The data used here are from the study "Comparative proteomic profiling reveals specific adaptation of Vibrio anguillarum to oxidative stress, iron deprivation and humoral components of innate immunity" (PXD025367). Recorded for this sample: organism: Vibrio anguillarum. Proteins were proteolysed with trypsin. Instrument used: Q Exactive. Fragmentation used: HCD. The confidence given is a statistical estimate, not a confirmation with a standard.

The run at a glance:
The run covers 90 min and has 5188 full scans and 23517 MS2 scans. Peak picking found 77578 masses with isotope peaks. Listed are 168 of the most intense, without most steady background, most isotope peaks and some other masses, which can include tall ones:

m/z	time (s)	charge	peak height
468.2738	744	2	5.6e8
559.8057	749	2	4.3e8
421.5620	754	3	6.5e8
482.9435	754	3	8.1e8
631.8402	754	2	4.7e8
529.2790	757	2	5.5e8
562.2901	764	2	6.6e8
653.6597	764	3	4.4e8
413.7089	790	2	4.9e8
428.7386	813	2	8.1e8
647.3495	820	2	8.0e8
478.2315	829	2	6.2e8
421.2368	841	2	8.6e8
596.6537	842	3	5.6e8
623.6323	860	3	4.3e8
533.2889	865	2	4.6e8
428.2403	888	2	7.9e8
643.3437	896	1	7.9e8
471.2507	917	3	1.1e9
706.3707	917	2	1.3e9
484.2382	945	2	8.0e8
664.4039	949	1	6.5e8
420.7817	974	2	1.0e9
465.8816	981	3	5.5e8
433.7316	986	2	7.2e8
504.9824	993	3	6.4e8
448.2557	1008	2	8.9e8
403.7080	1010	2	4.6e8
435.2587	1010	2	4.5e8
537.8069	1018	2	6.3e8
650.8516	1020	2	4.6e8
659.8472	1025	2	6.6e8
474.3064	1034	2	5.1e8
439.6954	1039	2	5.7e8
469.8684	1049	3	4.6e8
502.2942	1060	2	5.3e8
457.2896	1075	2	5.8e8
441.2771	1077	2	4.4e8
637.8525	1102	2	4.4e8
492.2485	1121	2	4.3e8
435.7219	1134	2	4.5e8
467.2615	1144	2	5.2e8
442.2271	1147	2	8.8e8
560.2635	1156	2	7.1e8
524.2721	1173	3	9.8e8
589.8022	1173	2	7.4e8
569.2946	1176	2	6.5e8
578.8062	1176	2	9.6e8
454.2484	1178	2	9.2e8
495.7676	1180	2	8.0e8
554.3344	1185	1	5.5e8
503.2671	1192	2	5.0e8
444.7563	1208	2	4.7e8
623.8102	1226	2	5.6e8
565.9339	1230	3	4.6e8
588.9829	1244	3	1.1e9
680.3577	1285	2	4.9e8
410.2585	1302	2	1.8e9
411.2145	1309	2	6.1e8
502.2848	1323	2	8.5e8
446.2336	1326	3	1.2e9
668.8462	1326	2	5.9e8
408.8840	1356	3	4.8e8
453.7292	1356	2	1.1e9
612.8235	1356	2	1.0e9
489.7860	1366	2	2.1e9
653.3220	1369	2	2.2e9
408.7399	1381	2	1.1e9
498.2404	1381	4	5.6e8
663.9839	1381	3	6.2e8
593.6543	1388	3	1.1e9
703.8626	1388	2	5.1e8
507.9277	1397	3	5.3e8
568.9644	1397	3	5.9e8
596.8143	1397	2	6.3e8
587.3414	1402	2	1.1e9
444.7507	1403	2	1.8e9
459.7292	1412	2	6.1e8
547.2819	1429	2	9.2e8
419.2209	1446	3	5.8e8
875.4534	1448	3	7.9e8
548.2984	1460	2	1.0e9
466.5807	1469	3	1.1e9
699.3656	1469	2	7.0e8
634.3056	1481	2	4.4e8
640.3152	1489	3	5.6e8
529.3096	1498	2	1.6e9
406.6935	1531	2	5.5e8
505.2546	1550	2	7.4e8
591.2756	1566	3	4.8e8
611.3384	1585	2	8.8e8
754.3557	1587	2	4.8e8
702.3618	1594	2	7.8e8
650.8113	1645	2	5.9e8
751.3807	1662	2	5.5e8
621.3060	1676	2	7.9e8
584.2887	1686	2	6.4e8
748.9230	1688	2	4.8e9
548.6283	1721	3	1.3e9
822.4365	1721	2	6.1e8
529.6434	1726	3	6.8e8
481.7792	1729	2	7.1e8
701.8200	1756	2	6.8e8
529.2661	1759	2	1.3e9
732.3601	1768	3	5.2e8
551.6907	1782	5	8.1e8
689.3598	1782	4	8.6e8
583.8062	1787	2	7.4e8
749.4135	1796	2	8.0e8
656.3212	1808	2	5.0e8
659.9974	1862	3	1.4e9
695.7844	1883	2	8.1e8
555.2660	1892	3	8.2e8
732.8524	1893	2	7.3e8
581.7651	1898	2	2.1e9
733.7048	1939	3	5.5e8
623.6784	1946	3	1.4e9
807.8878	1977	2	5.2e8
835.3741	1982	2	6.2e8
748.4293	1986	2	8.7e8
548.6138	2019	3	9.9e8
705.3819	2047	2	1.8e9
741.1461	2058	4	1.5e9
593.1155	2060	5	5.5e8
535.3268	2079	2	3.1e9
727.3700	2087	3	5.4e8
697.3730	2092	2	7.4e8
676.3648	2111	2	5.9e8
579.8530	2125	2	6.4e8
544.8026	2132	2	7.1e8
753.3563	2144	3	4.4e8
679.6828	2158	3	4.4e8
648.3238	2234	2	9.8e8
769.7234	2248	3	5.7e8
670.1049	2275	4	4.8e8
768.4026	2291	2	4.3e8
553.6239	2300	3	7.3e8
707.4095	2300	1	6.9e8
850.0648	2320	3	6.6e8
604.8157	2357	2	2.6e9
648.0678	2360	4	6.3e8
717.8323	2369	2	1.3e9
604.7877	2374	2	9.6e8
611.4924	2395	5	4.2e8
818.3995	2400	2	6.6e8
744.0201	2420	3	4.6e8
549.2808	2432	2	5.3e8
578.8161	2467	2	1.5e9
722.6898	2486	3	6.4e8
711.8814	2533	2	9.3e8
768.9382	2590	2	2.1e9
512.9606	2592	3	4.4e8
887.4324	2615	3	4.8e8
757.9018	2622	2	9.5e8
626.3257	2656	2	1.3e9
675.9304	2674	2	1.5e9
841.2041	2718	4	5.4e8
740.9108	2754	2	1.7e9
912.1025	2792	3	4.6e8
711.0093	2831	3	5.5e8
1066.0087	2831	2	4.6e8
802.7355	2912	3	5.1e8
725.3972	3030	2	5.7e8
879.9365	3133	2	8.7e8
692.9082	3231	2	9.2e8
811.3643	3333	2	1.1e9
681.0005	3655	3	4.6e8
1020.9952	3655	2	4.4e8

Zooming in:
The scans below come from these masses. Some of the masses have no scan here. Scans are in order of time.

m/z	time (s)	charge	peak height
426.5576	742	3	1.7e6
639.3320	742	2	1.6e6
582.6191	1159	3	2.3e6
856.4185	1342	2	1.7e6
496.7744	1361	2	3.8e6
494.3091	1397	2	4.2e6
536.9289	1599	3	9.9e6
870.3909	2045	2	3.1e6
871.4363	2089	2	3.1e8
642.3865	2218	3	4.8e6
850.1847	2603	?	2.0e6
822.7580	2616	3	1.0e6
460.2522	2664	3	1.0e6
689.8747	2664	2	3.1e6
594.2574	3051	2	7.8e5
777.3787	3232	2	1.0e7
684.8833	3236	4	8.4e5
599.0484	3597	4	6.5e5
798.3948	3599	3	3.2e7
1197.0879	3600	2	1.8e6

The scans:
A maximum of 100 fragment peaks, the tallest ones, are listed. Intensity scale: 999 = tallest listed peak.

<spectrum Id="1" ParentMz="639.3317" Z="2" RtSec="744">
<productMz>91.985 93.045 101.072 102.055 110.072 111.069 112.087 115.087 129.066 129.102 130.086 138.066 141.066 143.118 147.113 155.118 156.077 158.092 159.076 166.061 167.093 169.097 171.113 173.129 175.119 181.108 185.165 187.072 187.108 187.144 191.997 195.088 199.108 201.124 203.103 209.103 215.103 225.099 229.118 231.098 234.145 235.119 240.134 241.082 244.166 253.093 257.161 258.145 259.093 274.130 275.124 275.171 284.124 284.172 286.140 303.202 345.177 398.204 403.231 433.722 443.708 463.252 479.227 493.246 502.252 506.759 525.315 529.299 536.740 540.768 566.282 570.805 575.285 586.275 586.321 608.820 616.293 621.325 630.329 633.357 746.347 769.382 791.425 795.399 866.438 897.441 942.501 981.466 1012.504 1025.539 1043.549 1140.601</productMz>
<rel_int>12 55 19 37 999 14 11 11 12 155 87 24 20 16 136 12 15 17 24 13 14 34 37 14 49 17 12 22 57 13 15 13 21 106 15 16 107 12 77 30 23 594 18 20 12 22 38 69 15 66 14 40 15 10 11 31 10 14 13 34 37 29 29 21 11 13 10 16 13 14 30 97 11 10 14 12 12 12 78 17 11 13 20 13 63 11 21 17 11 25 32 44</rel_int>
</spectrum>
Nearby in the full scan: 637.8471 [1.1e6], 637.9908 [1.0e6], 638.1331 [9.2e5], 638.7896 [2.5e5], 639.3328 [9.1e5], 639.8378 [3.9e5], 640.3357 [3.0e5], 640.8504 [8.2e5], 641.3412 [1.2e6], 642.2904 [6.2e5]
Candidate: HPTGLRPEDQK (prob. 0.90)
Peak labels: immonium Q = 101.07, immonium E = 102.06, immonium H = 110.07, immonium R-17 = 112.09, y1-18 = 129.10, y1-17 = 130.09, int(TG-18) = 141.07, int(GL-28) = 143.12, y1 = 147.11, int(TG) = 159.08, int(GL) = 171.11, int(PT) = 199.11, b2 = 235.12, y2-18 = 257.16, y2-17 = 258.15, y2 = 275.17, b9-18^2 = 493.25, b9^2 = 502.25, int(PTGLR) = 525.32, b10^2 = 566.28, y10^2 = 570.81, y5 = 616.29, p-18^2 = 630.33, y8 = 942.50, y9-18 = 1025.54, y9 = 1043.55, y10 = 1140.60

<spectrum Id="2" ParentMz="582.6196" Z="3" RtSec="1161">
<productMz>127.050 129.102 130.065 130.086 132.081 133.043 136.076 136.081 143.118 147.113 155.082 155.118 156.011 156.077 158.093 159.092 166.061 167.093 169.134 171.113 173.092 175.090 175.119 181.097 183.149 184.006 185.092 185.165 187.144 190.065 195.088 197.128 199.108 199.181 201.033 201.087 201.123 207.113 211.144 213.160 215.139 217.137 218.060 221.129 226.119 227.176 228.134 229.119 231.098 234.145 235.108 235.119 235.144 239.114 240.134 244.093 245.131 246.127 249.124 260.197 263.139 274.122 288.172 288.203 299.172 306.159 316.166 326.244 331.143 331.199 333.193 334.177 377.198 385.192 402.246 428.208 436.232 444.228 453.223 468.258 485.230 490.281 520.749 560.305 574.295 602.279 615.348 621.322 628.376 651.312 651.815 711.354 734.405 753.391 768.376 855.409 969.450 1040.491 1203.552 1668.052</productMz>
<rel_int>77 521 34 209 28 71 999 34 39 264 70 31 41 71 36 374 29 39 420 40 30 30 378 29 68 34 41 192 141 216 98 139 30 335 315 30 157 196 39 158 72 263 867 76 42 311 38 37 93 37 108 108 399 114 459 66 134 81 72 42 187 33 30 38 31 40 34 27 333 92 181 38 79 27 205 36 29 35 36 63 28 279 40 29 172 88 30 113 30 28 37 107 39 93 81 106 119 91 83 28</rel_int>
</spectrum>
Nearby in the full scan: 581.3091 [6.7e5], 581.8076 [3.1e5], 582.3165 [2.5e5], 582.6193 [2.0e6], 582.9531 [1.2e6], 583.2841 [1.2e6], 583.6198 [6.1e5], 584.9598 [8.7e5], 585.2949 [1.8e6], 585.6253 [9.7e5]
Candidate: GC(cam)LLVYANSGHGDNLR (prob. 0.99)
Peak labels: immonium C(cam) = 133.04, immonium Y = 136.08, y1-17 = 158.09, y1 = 175.12, a2 = 190.07, b2 = 218.06, y2 = 288.20, int(LLV) = 326.24, b3 = 331.14, int(VYA) = 334.18, y3 = 402.25, y8^2 = 428.21, b4 = 444.23, y9^2 = 485.23, y10^2 = 520.75, y5 = 574.30, y11^2 = 602.28, y12^2 = 651.82, y6 = 711.35, y7 = 768.38, y8 = 855.41, y9 = 969.45, y10 = 1040.49, y11 = 1203.55

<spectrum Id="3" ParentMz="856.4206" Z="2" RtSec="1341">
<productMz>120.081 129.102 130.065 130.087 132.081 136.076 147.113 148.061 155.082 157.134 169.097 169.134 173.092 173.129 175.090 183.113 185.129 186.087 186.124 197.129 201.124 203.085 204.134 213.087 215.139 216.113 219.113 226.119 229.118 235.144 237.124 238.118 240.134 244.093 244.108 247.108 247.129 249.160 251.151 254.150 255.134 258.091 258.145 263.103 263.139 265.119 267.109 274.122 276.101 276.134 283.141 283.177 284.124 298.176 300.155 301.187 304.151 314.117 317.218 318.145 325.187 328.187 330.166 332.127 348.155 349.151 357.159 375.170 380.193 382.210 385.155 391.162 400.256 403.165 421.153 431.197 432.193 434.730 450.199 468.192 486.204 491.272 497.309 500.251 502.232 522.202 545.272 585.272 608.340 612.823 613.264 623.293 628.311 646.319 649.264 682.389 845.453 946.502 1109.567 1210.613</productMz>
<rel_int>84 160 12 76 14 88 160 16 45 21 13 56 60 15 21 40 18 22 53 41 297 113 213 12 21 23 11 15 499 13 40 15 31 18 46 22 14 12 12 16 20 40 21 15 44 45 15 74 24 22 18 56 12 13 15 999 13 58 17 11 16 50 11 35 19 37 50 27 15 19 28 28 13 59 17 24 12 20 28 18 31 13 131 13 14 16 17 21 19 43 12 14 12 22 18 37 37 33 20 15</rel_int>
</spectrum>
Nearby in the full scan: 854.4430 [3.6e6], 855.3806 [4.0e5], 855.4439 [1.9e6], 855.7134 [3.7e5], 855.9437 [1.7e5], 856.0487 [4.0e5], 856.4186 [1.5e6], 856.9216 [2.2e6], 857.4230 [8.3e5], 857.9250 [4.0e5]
Candidate: VEVCATYTYGQPVPGK (prob. 0.99)
Peak labels: y1-18 = 129.10, y1-17 = 130.09, immonium Y = 136.08, y1 = 147.11, int(PG) = 155.08, int(PV-28) = 169.13, int(AT) = 173.09, int(VC-28) = 175.09, int(GQ) = 186.09, y2-18 = 186.12, int(PV) = 197.13, a2 = 201.12, int(VC) = 203.09, y2 = 204.13, int(QP) = 226.12, b2 = 229.12, int(TY-28) = 237.12, int(TY-18) = 247.11, int(VPG) = 254.15, int(CAT-18) = 258.09, int(TY) = 265.12, int(VCA) = 274.12, int(CAT) = 276.10, int(GQP) = 283.14, y3-18 = 283.18, y3 = 301.19, int(EVC-18) = 314.12, int(QPV) = 325.19, b3 = 328.19, int(EVC) = 332.13, int(YGQ) = 349.15, int(VCAT) = 375.17, int(GQPV) = 382.21, y4 = 400.26, int(EVCA) = 403.17, b4 = 431.20, int(TYGQ) = 450.20, y5 = 497.31, b5 = 502.23, b6-18 = 585.27, y6-17 = 608.34, y7 = 682.39, y8 = 845.45, y9 = 946.50, y10 = 1109.57, y11 = 1210.61

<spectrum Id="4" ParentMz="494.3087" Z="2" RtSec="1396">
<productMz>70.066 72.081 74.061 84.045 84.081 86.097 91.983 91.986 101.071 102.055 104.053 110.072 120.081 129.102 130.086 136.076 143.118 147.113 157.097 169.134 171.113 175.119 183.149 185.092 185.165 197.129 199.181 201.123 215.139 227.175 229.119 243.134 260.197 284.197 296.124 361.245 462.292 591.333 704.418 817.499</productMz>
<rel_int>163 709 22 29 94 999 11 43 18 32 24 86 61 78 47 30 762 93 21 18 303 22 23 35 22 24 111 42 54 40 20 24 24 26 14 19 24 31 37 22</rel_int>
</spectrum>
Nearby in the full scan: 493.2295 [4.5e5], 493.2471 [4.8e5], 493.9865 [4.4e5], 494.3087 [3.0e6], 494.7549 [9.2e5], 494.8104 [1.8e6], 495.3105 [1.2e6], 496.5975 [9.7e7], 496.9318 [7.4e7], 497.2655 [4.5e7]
Candidate: AVLLETTLK (prob. 0.99)
Peak labels: immonium V = 72.08, immonium T = 74.06, immonium E-18 = 84.05, immonium K-17 = 84.08, immonium L/I = 86.10, immonium E = 102.06, y1-18 = 129.10, y1-17 = 130.09, a2 = 143.12, y1 = 147.11, b2 = 171.11, int(TL-18) = 197.13, int(LL-28) = 199.18, int(TL) = 215.14, int(LL) = 227.18, int(LE) = 243.13, y2 = 260.20, b3 = 284.20, y3 = 361.25, y4 = 462.29, y5 = 591.33, y6 = 704.42, y7 = 817.50

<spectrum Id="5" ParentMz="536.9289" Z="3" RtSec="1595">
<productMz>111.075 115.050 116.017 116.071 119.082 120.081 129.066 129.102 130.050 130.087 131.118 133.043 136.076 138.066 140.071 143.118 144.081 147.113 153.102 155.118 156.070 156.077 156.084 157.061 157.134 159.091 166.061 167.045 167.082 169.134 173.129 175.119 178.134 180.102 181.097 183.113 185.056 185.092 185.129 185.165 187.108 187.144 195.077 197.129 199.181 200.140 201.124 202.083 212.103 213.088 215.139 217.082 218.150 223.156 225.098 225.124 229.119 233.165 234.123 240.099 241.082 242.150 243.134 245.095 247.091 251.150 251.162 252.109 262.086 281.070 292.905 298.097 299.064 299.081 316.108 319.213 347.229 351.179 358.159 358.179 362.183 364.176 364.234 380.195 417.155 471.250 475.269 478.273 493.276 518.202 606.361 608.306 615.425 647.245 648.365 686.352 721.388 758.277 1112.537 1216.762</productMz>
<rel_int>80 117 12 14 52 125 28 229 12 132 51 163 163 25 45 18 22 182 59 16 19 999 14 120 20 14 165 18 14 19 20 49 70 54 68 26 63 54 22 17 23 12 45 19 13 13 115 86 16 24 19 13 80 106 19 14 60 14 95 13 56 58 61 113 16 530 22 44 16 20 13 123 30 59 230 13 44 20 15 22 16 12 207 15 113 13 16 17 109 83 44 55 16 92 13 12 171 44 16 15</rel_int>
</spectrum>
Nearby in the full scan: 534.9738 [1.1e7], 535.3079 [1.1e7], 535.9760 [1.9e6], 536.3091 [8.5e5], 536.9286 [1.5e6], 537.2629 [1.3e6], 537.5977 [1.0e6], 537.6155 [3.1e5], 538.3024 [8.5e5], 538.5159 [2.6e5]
Candidate: LHLELDLQETTC(cam)H (prob. 0.99)
Peak labels: immonium C(cam) = 133.04, y1-18 = 138.07, y1 = 156.08, int(LD-28) = 201.12, int(LE-28) = 215.14, a2 = 223.16, int(LE-18) = 225.12, int(LD) = 229.12, int(LQ) = 242.15, int(LE) = 243.13, b2 = 251.15, int(TC(cam)) = 262.09, y2-18 = 298.10, y2 = 316.11, int(ELD) = 358.16, int(HLE-18) = 362.18, b3 = 364.23, int(HLE) = 380.20, y3 = 417.16, b4-18 = 475.27, b4 = 493.28, y4 = 518.20, b5 = 606.36, y5 = 647.25, b6 = 721.39, y6-17 = 758.28

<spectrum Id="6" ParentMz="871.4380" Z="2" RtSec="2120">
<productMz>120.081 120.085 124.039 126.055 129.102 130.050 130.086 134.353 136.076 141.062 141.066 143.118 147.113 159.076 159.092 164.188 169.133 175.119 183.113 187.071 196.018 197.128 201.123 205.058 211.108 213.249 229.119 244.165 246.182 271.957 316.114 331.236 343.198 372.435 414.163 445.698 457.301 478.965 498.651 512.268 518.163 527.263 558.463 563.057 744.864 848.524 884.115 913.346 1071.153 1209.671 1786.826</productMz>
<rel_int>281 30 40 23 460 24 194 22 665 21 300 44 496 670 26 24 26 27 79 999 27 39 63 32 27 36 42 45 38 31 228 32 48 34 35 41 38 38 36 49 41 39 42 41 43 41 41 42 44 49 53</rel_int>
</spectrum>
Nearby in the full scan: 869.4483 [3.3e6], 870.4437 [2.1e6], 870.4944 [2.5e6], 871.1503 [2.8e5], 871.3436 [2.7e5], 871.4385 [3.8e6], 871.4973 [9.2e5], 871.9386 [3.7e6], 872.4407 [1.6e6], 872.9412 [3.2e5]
Candidate: no reliable match

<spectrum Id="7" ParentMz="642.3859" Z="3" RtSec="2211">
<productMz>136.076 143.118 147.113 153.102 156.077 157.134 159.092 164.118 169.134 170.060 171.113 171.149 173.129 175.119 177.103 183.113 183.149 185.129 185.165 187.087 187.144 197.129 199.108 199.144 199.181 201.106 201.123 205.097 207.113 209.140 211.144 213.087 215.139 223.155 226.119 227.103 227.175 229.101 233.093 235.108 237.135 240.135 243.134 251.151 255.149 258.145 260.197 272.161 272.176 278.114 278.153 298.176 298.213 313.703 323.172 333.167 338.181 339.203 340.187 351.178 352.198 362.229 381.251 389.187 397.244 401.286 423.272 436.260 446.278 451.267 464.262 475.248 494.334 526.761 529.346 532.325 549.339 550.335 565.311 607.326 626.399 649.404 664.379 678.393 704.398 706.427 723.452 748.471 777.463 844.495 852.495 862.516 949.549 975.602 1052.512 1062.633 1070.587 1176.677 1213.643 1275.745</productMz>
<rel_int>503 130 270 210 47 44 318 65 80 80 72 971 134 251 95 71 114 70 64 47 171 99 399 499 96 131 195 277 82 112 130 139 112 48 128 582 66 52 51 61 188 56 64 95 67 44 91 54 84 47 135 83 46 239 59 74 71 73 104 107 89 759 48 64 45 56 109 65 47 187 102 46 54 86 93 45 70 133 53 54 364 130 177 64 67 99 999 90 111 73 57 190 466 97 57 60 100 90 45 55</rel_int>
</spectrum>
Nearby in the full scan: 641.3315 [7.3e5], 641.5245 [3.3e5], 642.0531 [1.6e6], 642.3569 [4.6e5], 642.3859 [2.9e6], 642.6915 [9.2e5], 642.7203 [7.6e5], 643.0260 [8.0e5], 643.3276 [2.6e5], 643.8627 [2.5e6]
Candidate: VVVTLHVNIPEPPQIIR with an M+1 precursor (prob. 0.99)
Peak labels: a2 = 171.15, int(VT-28) = 173.13, y1 = 175.12, int(VT-18) = 183.11, int(IP-28) = 183.15, int(TL-28) = 187.14, int(TL-18) = 197.13, int(PE-28) = 199.11, b2 = 199.14, int(II-28) = 199.18, int(VT) = 201.12, int(HV-28) = 209.14, int(IP) = 211.14, int(TL) = 215.14, int(LH-28) = 223.16, int(PQ) = 226.12, int(PE) = 227.10, int(II) = 227.18, int(HV) = 237.14, int(LH) = 251.15, b3 = 298.21, y5^2 = 313.70, int(PPQ) = 323.17, int(PQI) = 339.20, int(IPE) = 340.19, int(HVN) = 351.18, int(TLH) = 352.20, y6^2 = 362.23, b4-18 = 381.25, y3 = 401.29, int(VTLH) = 451.27, int(LHVN) = 464.26, b5-18 = 494.33, y4 = 529.35, int(PPQII) = 549.34, y5 = 626.40, b6 = 649.40, y6-17 = 706.43, y6 = 723.45, b7 = 748.47, y7 = 852.50, b8 = 862.52, y8 = 949.55, b9 = 975.60, y9 = 1062.63, y10 = 1176.68, y11 = 1275.75

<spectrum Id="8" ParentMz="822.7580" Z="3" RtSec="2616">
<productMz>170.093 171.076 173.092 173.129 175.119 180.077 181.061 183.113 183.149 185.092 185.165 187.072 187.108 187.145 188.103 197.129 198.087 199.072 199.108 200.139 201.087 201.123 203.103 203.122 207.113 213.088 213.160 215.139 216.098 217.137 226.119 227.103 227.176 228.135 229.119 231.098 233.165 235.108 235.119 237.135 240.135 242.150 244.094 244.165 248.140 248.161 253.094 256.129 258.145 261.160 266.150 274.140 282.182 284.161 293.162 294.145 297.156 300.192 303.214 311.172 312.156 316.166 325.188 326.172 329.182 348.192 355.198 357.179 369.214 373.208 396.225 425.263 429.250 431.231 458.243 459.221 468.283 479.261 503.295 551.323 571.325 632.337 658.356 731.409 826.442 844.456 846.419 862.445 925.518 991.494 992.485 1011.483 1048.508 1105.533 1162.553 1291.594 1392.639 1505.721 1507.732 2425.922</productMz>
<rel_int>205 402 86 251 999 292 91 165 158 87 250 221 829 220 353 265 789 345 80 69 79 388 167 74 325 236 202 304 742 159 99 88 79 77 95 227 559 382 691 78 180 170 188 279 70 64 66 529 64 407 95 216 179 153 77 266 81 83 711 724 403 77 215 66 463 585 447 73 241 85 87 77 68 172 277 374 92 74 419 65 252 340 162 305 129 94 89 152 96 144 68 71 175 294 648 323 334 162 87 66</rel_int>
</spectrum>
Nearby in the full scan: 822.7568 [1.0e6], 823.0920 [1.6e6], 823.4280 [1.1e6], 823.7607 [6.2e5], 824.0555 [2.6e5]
Candidate: QSIFISVSVLTEGGGEMVEAEKR (prob. 0.99)
Peak labels: int(EA-28) = 173.09, int(SI-28) = 173.13, y1 = 175.12, int(SI-18) = 183.11, int(VL-28) = 185.17, int(EG) = 187.07, int(SV) = 187.11, int(LT-28) = 187.15, a2 = 188.10, int(LT-18) = 197.13, b2-18 = 198.09, b2-17 = 199.07, int(EA) = 201.09, int(SI) = 201.12, int(TE-28) = 203.10, int(TE-18) = 213.09, int(VL) = 213.16, int(LT) = 215.14, b2 = 216.10, int(VE) = 229.12, int(TE) = 231.10, int(IF-28) = 233.17, int(EK-18) = 240.14, int(EGG) = 244.09, int(SVS-18) = 256.13, int(EK) = 258.15, int(IF) = 261.16, int(SVS) = 274.14, int(ISV-18) = 282.18, int(ISV) = 300.19, y2 = 303.21, b3-18 = 311.17, b3-17 = 312.16, b3 = 329.18, int(SIF) = 348.19, int(SVSV) = 373.21, b4-18 = 458.24, b4-17 = 459.22, y4 = 503.30, b5-18 = 571.33, y5 = 632.34, b6-18 = 658.36, y6 = 731.41, b8-18 = 844.46, y16^2 = 846.42, y7 = 862.45, y8 = 991.49, y9 = 1048.51, y10 = 1105.53, y11 = 1162.55, y12 = 1291.59, y13 = 1392.64, y14 = 1505.72

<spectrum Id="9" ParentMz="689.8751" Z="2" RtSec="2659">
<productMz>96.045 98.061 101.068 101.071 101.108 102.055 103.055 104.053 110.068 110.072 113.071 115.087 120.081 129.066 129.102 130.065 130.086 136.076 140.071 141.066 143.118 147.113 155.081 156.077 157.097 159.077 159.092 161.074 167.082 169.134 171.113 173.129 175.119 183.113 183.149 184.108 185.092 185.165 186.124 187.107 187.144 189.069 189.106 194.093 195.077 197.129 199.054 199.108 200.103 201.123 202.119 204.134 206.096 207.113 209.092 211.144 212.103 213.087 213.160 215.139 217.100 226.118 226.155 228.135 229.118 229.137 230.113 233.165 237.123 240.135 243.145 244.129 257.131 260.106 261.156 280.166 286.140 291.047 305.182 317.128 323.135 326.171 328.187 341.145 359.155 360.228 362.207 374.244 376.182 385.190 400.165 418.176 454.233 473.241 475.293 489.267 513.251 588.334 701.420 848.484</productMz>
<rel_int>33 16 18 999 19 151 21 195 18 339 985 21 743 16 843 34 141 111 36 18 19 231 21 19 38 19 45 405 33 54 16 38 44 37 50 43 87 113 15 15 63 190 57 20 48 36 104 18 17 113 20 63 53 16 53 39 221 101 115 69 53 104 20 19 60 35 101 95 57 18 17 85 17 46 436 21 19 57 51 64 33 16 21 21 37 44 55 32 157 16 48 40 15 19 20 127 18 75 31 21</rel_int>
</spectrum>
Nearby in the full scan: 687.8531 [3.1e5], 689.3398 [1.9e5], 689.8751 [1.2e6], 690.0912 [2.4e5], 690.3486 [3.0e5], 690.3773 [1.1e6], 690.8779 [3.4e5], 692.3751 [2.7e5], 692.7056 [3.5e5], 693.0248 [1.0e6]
Candidate: GMQTLFLVLDNK (prob. 0.99)
Peak labels: immonium Q = 101.07, immonium K = 101.11, immonium M = 104.05, immonium F = 120.08, y1-18 = 129.10, y1-17 = 130.09, y1 = 147.11, a2 = 161.07, b2 = 189.07, y2-18 = 243.15, y2-17 = 244.13, y2 = 261.16, b3 = 317.13, int(VLD) = 328.19, y3-17 = 359.16, int(FLV) = 360.23, int(TLF) = 362.21, int(LFL) = 374.24, y3 = 376.18, b4-18 = 400.17, b4 = 418.18, int(TLFL) = 475.29, y4 = 489.27, b5-18 = 513.25, y5 = 588.33, y6 = 701.42, y7 = 848.48

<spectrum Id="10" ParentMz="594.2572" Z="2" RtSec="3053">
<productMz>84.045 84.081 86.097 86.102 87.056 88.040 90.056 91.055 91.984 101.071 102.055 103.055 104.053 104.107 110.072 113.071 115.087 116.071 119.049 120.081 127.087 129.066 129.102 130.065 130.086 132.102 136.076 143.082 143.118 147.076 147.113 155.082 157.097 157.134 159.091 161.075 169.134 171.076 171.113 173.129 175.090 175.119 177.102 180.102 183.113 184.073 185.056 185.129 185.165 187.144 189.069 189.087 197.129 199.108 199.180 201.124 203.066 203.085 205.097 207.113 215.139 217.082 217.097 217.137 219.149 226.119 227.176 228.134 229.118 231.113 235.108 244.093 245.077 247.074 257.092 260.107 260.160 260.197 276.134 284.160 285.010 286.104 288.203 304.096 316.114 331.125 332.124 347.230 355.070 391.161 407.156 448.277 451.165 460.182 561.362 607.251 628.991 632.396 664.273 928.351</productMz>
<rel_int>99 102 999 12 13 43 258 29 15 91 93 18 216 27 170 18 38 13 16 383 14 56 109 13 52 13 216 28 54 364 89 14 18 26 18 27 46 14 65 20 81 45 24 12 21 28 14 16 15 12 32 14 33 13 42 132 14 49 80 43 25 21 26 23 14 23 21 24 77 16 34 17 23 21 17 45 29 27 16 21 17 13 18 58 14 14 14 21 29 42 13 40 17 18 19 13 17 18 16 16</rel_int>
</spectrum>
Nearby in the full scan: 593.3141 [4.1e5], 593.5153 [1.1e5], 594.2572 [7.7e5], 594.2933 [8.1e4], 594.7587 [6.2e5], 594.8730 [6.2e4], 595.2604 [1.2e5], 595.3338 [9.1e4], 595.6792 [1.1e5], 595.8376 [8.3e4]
Candidate: FGADSFGMDLGA (prob. 0.99)
Peak labels: immonium L/I = 86.10, immonium D = 88.04, y1 = 90.06, immonium M = 104.05, immonium F = 120.08, y2-18 = 129.07, int(LG-28) = 143.12, y2 = 147.08, int(GM-28) = 161.08, int(LG) = 171.11, a2 = 177.10, int(DS-18) = 185.06, int(GM) = 189.07, int(DL-28) = 201.12, int(DS) = 203.07, b2 = 205.10, int(SF-28) = 207.11, int(SF-18) = 217.10, int(DL) = 229.12, int(SF) = 235.11, int(GAD) = 244.09, int(MD) = 247.07, y3 = 260.16, b3 = 276.13, int(GMD) = 304.10, int(GADS) = 331.13, b4 = 391.16, int(DSFG) = 407.16, int(FGMD) = 451.17, b5-18 = 460.18, b6-18 = 607.25, b7-18 = 664.27, b9 = 928.35

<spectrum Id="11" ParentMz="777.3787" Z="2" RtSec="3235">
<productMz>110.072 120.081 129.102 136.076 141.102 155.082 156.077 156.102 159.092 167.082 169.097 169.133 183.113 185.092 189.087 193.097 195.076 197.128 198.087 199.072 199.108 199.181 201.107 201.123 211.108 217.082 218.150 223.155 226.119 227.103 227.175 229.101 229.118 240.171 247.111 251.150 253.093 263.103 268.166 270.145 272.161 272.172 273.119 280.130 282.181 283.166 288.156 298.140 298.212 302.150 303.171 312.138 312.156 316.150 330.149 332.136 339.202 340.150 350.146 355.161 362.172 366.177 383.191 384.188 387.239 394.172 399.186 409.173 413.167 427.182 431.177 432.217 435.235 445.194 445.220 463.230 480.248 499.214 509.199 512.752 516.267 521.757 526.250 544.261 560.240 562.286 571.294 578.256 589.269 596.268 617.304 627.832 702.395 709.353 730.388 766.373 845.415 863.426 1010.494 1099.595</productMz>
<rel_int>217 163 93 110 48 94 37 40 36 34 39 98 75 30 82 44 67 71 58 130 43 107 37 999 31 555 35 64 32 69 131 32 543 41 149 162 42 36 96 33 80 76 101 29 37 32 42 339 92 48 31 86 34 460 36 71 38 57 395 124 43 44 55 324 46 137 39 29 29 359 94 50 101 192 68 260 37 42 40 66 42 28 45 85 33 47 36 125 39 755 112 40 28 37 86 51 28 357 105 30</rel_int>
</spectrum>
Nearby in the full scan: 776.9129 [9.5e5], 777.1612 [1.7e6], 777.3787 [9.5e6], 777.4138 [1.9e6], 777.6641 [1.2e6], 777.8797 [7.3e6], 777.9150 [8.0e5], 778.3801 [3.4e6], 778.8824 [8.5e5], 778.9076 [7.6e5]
Candidate: DISEVFPGIPDHLD (prob. 0.99)
Peak labels: immonium H = 110.07, immonium F = 120.08, int(PG) = 155.08, int(SE-28) = 189.09, int(SE-18) = 199.07, a2 = 201.12, b2-18 = 211.11, int(SE) = 217.08, int(HL-28) = 223.16, b2 = 229.12, int(HL) = 251.15, int(DH) = 253.09, int(PGI) = 268.17, a3 = 288.16, b3-18 = 298.14, int(FPG) = 302.15, b3 = 316.15, int(PDH) = 350.15, y3-18 = 366.18, int(GIPD) = 383.19, y3 = 384.19, b4-18 = 427.18, y8^2 = 432.22, b4 = 445.19, int(IPDH) = 463.23, int(PGIPD) = 480.25, y4 = 499.21, a5 = 516.27, b5-18 = 526.25, b5 = 544.26, y5-18 = 578.26, y5 = 596.27, int(PGIPDH) = 617.30, y6 = 709.35, y7 = 766.37, y8 = 863.43, y9 = 1010.49

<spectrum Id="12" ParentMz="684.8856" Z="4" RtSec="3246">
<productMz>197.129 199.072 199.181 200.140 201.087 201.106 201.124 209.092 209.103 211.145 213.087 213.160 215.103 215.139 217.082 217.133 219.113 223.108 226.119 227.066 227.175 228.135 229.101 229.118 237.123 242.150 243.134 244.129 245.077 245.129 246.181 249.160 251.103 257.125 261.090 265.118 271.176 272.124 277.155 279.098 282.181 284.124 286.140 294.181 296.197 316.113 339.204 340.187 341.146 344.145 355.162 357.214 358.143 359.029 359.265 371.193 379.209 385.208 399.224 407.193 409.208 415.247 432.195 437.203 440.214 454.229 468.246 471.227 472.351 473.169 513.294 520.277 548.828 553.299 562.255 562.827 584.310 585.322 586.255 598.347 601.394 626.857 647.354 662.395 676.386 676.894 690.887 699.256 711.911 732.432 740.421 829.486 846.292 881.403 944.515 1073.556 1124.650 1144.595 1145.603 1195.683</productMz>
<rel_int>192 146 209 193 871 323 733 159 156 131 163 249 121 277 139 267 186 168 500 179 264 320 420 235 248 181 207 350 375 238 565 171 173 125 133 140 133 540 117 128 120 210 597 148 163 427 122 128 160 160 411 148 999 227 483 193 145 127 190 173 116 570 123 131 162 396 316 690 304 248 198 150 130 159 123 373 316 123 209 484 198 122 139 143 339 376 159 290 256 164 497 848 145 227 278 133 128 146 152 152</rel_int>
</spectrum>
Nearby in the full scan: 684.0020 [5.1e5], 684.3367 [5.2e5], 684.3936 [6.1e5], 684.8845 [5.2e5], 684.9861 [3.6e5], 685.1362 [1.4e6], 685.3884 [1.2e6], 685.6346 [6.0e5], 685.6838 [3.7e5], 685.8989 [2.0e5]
Candidate: DKYILLAHAVAVGAGIAEDPMEIIVK (prob. 0.90)
Peak labels: b2-18 = 226.12, int(AVG) = 228.14, int(AVA) = 242.15, b2 = 244.13, y2 = 246.18, int(AED) = 316.11, int(PME) = 358.14, y3 = 359.27, int(GIAE) = 371.19, int(AHAV) = 379.21, b3 = 407.19, y7^2 = 415.25, int(PMEI) = 471.23, y4 = 472.35, int(EDPM) = 473.17, b9^2 = 513.29, b4 = 520.28, b10^2 = 562.83, int(PMEII) = 584.31, b11^2 = 598.35, y5 = 601.39, b13^2 = 676.39, b13^2 iso1 = 676.89, b14^2 = 711.91, y6 = 732.43, b15^2 = 740.42, y7 = 829.49, y8 = 944.52, y9 = 1073.56, b10 = 1124.65, y10 = 1144.60, y10 iso1 = 1145.60, b11 = 1195.68

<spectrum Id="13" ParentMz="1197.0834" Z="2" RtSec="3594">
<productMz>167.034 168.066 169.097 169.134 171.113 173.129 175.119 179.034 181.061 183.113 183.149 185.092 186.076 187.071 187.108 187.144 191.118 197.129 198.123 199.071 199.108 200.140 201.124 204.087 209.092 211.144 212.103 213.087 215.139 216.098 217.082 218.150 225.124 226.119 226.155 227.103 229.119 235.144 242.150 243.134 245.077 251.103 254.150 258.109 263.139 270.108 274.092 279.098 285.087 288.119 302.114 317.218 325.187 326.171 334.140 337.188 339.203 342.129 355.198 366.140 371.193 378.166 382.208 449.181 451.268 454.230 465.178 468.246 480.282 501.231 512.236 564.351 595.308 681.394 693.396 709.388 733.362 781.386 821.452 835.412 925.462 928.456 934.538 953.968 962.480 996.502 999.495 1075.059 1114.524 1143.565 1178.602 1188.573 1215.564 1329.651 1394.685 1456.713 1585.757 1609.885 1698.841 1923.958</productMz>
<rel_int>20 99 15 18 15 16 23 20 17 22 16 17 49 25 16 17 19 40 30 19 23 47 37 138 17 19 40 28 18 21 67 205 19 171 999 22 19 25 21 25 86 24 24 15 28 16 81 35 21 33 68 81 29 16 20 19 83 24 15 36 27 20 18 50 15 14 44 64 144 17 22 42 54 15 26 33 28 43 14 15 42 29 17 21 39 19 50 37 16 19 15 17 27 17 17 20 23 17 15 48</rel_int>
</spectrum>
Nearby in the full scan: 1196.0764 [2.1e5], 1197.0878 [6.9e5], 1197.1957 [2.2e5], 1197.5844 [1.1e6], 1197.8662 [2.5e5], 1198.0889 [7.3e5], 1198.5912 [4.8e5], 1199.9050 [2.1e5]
Candidate: DEPKPQLEQLTDAFWDYVAK (prob. 0.99)
Peak labels: y2-18 = 200.14, y2-17 = 201.12, a2 = 217.08, y2 = 218.15, b2 = 245.08, int(TDA-18) = 270.11, int(TDA) = 288.12, y3 = 317.22, int(DAF) = 334.14, int(EPK-18) = 337.19, int(PQL) = 339.20, b3 = 342.13, int(EPK) = 355.20, int(QLE) = 371.19, int(DYV) = 378.17, int(FWD) = 449.18, int(PKPQ) = 451.27, int(WDY) = 465.18, int(PQLE) = 468.25, y4 = 480.28, int(PKPQL) = 564.35, y5 = 595.31, int(PKPQLE) = 693.40, int(PQLEQL) = 709.39, b13^2 = 733.36, y6 = 781.39, y7 = 928.46, y16-17^2 = 953.97, y16^2 = 962.48, y8 = 999.50, y18^2 = 1075.06, y9 = 1114.52, b10 = 1178.60, p-17^2 = 1188.57, y10 = 1215.56, b12 = 1394.69, y12 = 1456.71, y13 = 1585.76, y14 = 1698.84, y16 = 1923.96

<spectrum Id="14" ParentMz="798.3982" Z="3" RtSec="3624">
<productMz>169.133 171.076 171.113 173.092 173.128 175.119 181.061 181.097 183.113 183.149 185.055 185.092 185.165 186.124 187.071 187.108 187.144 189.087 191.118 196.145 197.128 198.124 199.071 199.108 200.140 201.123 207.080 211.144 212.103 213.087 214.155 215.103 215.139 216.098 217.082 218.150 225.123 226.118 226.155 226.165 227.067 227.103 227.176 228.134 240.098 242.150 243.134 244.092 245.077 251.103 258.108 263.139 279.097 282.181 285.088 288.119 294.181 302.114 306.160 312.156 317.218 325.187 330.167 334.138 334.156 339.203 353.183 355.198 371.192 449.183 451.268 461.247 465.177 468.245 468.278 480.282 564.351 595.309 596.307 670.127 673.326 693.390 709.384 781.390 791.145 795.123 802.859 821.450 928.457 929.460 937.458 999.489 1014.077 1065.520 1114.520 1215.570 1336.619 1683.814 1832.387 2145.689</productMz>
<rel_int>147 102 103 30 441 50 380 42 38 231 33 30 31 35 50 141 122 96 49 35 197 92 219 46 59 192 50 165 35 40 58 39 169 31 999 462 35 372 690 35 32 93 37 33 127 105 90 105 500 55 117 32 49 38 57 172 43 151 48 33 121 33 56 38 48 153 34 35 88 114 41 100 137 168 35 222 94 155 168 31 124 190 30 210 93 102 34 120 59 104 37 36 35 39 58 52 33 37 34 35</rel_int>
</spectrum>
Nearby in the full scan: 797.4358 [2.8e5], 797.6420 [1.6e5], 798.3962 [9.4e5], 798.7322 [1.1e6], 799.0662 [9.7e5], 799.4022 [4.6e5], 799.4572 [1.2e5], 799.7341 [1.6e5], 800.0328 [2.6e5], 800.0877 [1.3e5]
The same neutral mass as scan 13, in a different charge state. The peaks in common include scan 13's y3, y4, y5, y6, y7, y8, y9 and y10.
Candidate: DEPKPQLEQLTDAFWDYVAK (prob. 0.99)
Peak labels: y2-18 = 200.14, y2-17 = 201.12, a2 = 217.08, y2 = 218.15, b2-18 = 227.07, b4-17^2 = 227.10, b2 = 245.08, int(TDA) = 288.12, int(LTD-18) = 312.16, y3 = 317.22, int(LTD) = 330.17, int(DAF) = 334.14, int(PQL) = 339.20, int(QLE-18) = 353.18, int(EPK) = 355.20, int(QLE) = 371.19, int(FWD) = 449.18, int(PKPQ) = 451.27, int(WDY) = 465.18, int(PQLE) = 468.25, y4 = 480.28, int(PKPQL) = 564.35, y5 = 595.31, int(PQLEQ) = 596.31, int(PKPQLE) = 693.39, int(PQLEQL) = 709.38, y6 = 781.39, y7 = 928.46, b8 = 937.46, y8 = 999.49, b9 = 1065.52, y9 = 1114.52, y10 = 1215.57

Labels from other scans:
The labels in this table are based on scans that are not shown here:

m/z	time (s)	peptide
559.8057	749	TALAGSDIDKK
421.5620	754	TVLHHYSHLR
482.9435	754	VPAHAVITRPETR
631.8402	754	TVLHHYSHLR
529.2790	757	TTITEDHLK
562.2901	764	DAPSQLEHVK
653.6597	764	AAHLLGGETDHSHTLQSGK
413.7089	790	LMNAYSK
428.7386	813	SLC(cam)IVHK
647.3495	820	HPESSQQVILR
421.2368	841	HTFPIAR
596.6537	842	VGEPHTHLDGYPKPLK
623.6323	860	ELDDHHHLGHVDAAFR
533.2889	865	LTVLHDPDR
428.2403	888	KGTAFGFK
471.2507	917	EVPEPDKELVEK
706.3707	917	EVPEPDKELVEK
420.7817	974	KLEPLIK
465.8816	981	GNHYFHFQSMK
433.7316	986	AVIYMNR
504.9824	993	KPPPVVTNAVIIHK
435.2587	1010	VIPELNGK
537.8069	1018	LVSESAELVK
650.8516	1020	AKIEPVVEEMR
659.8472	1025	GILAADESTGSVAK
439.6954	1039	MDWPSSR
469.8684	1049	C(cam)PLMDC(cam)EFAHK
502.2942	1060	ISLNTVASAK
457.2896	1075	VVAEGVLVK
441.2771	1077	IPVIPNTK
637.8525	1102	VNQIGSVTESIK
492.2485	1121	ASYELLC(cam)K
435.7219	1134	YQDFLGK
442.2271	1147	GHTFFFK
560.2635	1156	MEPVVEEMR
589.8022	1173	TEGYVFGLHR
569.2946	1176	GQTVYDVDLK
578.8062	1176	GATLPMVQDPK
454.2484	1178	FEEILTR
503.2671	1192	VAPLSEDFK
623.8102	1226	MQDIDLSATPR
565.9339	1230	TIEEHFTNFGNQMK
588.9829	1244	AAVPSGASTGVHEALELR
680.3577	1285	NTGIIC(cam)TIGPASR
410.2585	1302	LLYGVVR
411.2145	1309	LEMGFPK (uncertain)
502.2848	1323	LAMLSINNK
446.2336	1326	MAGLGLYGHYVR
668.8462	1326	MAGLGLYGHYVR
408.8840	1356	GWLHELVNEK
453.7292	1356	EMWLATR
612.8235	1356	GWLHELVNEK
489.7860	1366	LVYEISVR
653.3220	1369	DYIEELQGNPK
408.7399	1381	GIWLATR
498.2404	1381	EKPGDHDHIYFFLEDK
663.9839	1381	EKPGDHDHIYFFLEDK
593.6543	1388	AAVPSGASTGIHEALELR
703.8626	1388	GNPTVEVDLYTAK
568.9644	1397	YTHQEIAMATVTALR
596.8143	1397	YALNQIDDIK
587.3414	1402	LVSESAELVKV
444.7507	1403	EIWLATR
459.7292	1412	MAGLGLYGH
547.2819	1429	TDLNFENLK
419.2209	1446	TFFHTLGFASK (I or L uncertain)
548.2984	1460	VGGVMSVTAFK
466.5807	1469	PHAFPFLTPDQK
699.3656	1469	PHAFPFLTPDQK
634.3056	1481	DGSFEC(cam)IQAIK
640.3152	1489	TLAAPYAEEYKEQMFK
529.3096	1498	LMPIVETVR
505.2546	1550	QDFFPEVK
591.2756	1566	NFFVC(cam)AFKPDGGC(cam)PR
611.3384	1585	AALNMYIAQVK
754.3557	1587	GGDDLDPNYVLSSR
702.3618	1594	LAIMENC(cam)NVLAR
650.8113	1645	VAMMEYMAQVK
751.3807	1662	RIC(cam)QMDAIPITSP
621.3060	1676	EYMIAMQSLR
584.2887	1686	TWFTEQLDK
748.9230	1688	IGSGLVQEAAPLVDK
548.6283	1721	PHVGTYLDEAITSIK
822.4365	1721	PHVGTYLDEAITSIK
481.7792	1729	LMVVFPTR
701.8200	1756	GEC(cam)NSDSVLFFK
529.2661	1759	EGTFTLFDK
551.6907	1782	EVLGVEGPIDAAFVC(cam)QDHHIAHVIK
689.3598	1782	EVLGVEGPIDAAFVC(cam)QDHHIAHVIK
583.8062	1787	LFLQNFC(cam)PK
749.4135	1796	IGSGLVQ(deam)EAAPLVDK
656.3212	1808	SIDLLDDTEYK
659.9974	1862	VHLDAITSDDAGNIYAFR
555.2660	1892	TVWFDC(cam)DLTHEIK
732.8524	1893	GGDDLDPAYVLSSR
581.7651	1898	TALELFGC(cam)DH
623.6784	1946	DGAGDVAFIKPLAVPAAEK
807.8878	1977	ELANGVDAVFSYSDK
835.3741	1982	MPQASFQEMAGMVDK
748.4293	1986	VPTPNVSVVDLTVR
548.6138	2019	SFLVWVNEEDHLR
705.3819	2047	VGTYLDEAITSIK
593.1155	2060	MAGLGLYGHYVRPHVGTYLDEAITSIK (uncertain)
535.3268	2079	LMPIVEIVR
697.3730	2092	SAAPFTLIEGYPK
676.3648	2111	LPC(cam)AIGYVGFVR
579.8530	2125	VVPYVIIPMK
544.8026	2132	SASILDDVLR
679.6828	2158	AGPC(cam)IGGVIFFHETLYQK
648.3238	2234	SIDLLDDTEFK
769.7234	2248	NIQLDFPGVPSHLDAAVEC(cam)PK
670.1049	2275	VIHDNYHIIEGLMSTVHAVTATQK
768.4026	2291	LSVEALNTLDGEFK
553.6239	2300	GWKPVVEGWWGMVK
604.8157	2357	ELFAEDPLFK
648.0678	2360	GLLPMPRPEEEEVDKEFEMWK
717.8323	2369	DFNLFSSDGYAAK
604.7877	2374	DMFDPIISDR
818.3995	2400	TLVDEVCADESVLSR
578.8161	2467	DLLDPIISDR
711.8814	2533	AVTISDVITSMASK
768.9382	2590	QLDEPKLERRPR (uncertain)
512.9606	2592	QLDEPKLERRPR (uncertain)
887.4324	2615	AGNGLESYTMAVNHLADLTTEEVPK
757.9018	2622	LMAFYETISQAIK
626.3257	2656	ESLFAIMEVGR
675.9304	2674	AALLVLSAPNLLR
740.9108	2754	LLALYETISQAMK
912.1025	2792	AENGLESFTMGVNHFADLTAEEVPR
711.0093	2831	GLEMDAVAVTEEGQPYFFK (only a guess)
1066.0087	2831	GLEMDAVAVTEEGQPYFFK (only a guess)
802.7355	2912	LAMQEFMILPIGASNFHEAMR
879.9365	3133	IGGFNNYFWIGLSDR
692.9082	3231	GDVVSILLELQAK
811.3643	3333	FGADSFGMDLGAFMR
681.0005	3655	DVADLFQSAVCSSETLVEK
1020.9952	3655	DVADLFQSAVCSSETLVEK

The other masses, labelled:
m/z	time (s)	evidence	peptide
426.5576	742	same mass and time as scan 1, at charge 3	HPTGLRPEDQK
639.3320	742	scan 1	HPTGLRPEDQK
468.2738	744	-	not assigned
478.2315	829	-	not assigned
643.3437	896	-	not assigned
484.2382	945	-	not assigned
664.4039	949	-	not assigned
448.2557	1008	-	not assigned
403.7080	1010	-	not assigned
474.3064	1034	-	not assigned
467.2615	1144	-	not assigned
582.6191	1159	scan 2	GC(cam)LLVYANSGHGDNLR
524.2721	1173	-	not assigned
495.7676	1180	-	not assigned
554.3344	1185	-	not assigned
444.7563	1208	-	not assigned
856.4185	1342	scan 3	VEVCATYTYGQPVPGK
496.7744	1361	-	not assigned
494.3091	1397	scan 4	AVLLETTLK
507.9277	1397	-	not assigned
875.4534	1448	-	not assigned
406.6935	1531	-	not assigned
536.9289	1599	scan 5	LHLELDLQETTC(cam)H
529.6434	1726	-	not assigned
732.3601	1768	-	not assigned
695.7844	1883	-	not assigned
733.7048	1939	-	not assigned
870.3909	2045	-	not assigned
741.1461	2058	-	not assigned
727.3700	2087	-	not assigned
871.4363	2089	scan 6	not assigned
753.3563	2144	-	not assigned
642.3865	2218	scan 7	VVVTLHVNIPEPPQIIR with an M+1 precursor
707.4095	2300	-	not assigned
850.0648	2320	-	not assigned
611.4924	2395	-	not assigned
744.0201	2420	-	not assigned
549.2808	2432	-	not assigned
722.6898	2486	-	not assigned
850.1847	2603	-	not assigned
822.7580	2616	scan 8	QSIFISVSVLTEGGGEMVEAEKR
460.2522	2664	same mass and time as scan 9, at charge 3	GMQTLFLVLDNK
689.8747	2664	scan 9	GMQTLFLVLDNK
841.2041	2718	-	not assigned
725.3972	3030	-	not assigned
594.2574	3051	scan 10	FGADSFGMDLGA
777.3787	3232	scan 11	DISEVFPGIPDHLD
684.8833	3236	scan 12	DKYILLAHAVAVGAGIAEDPMEIIVK
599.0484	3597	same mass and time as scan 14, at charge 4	DEPKPQLEQLTDAFWDYVAK
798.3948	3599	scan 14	DEPKPQLEQLTDAFWDYVAK
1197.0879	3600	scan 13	DEPKPQLEQLTDAFWDYVAK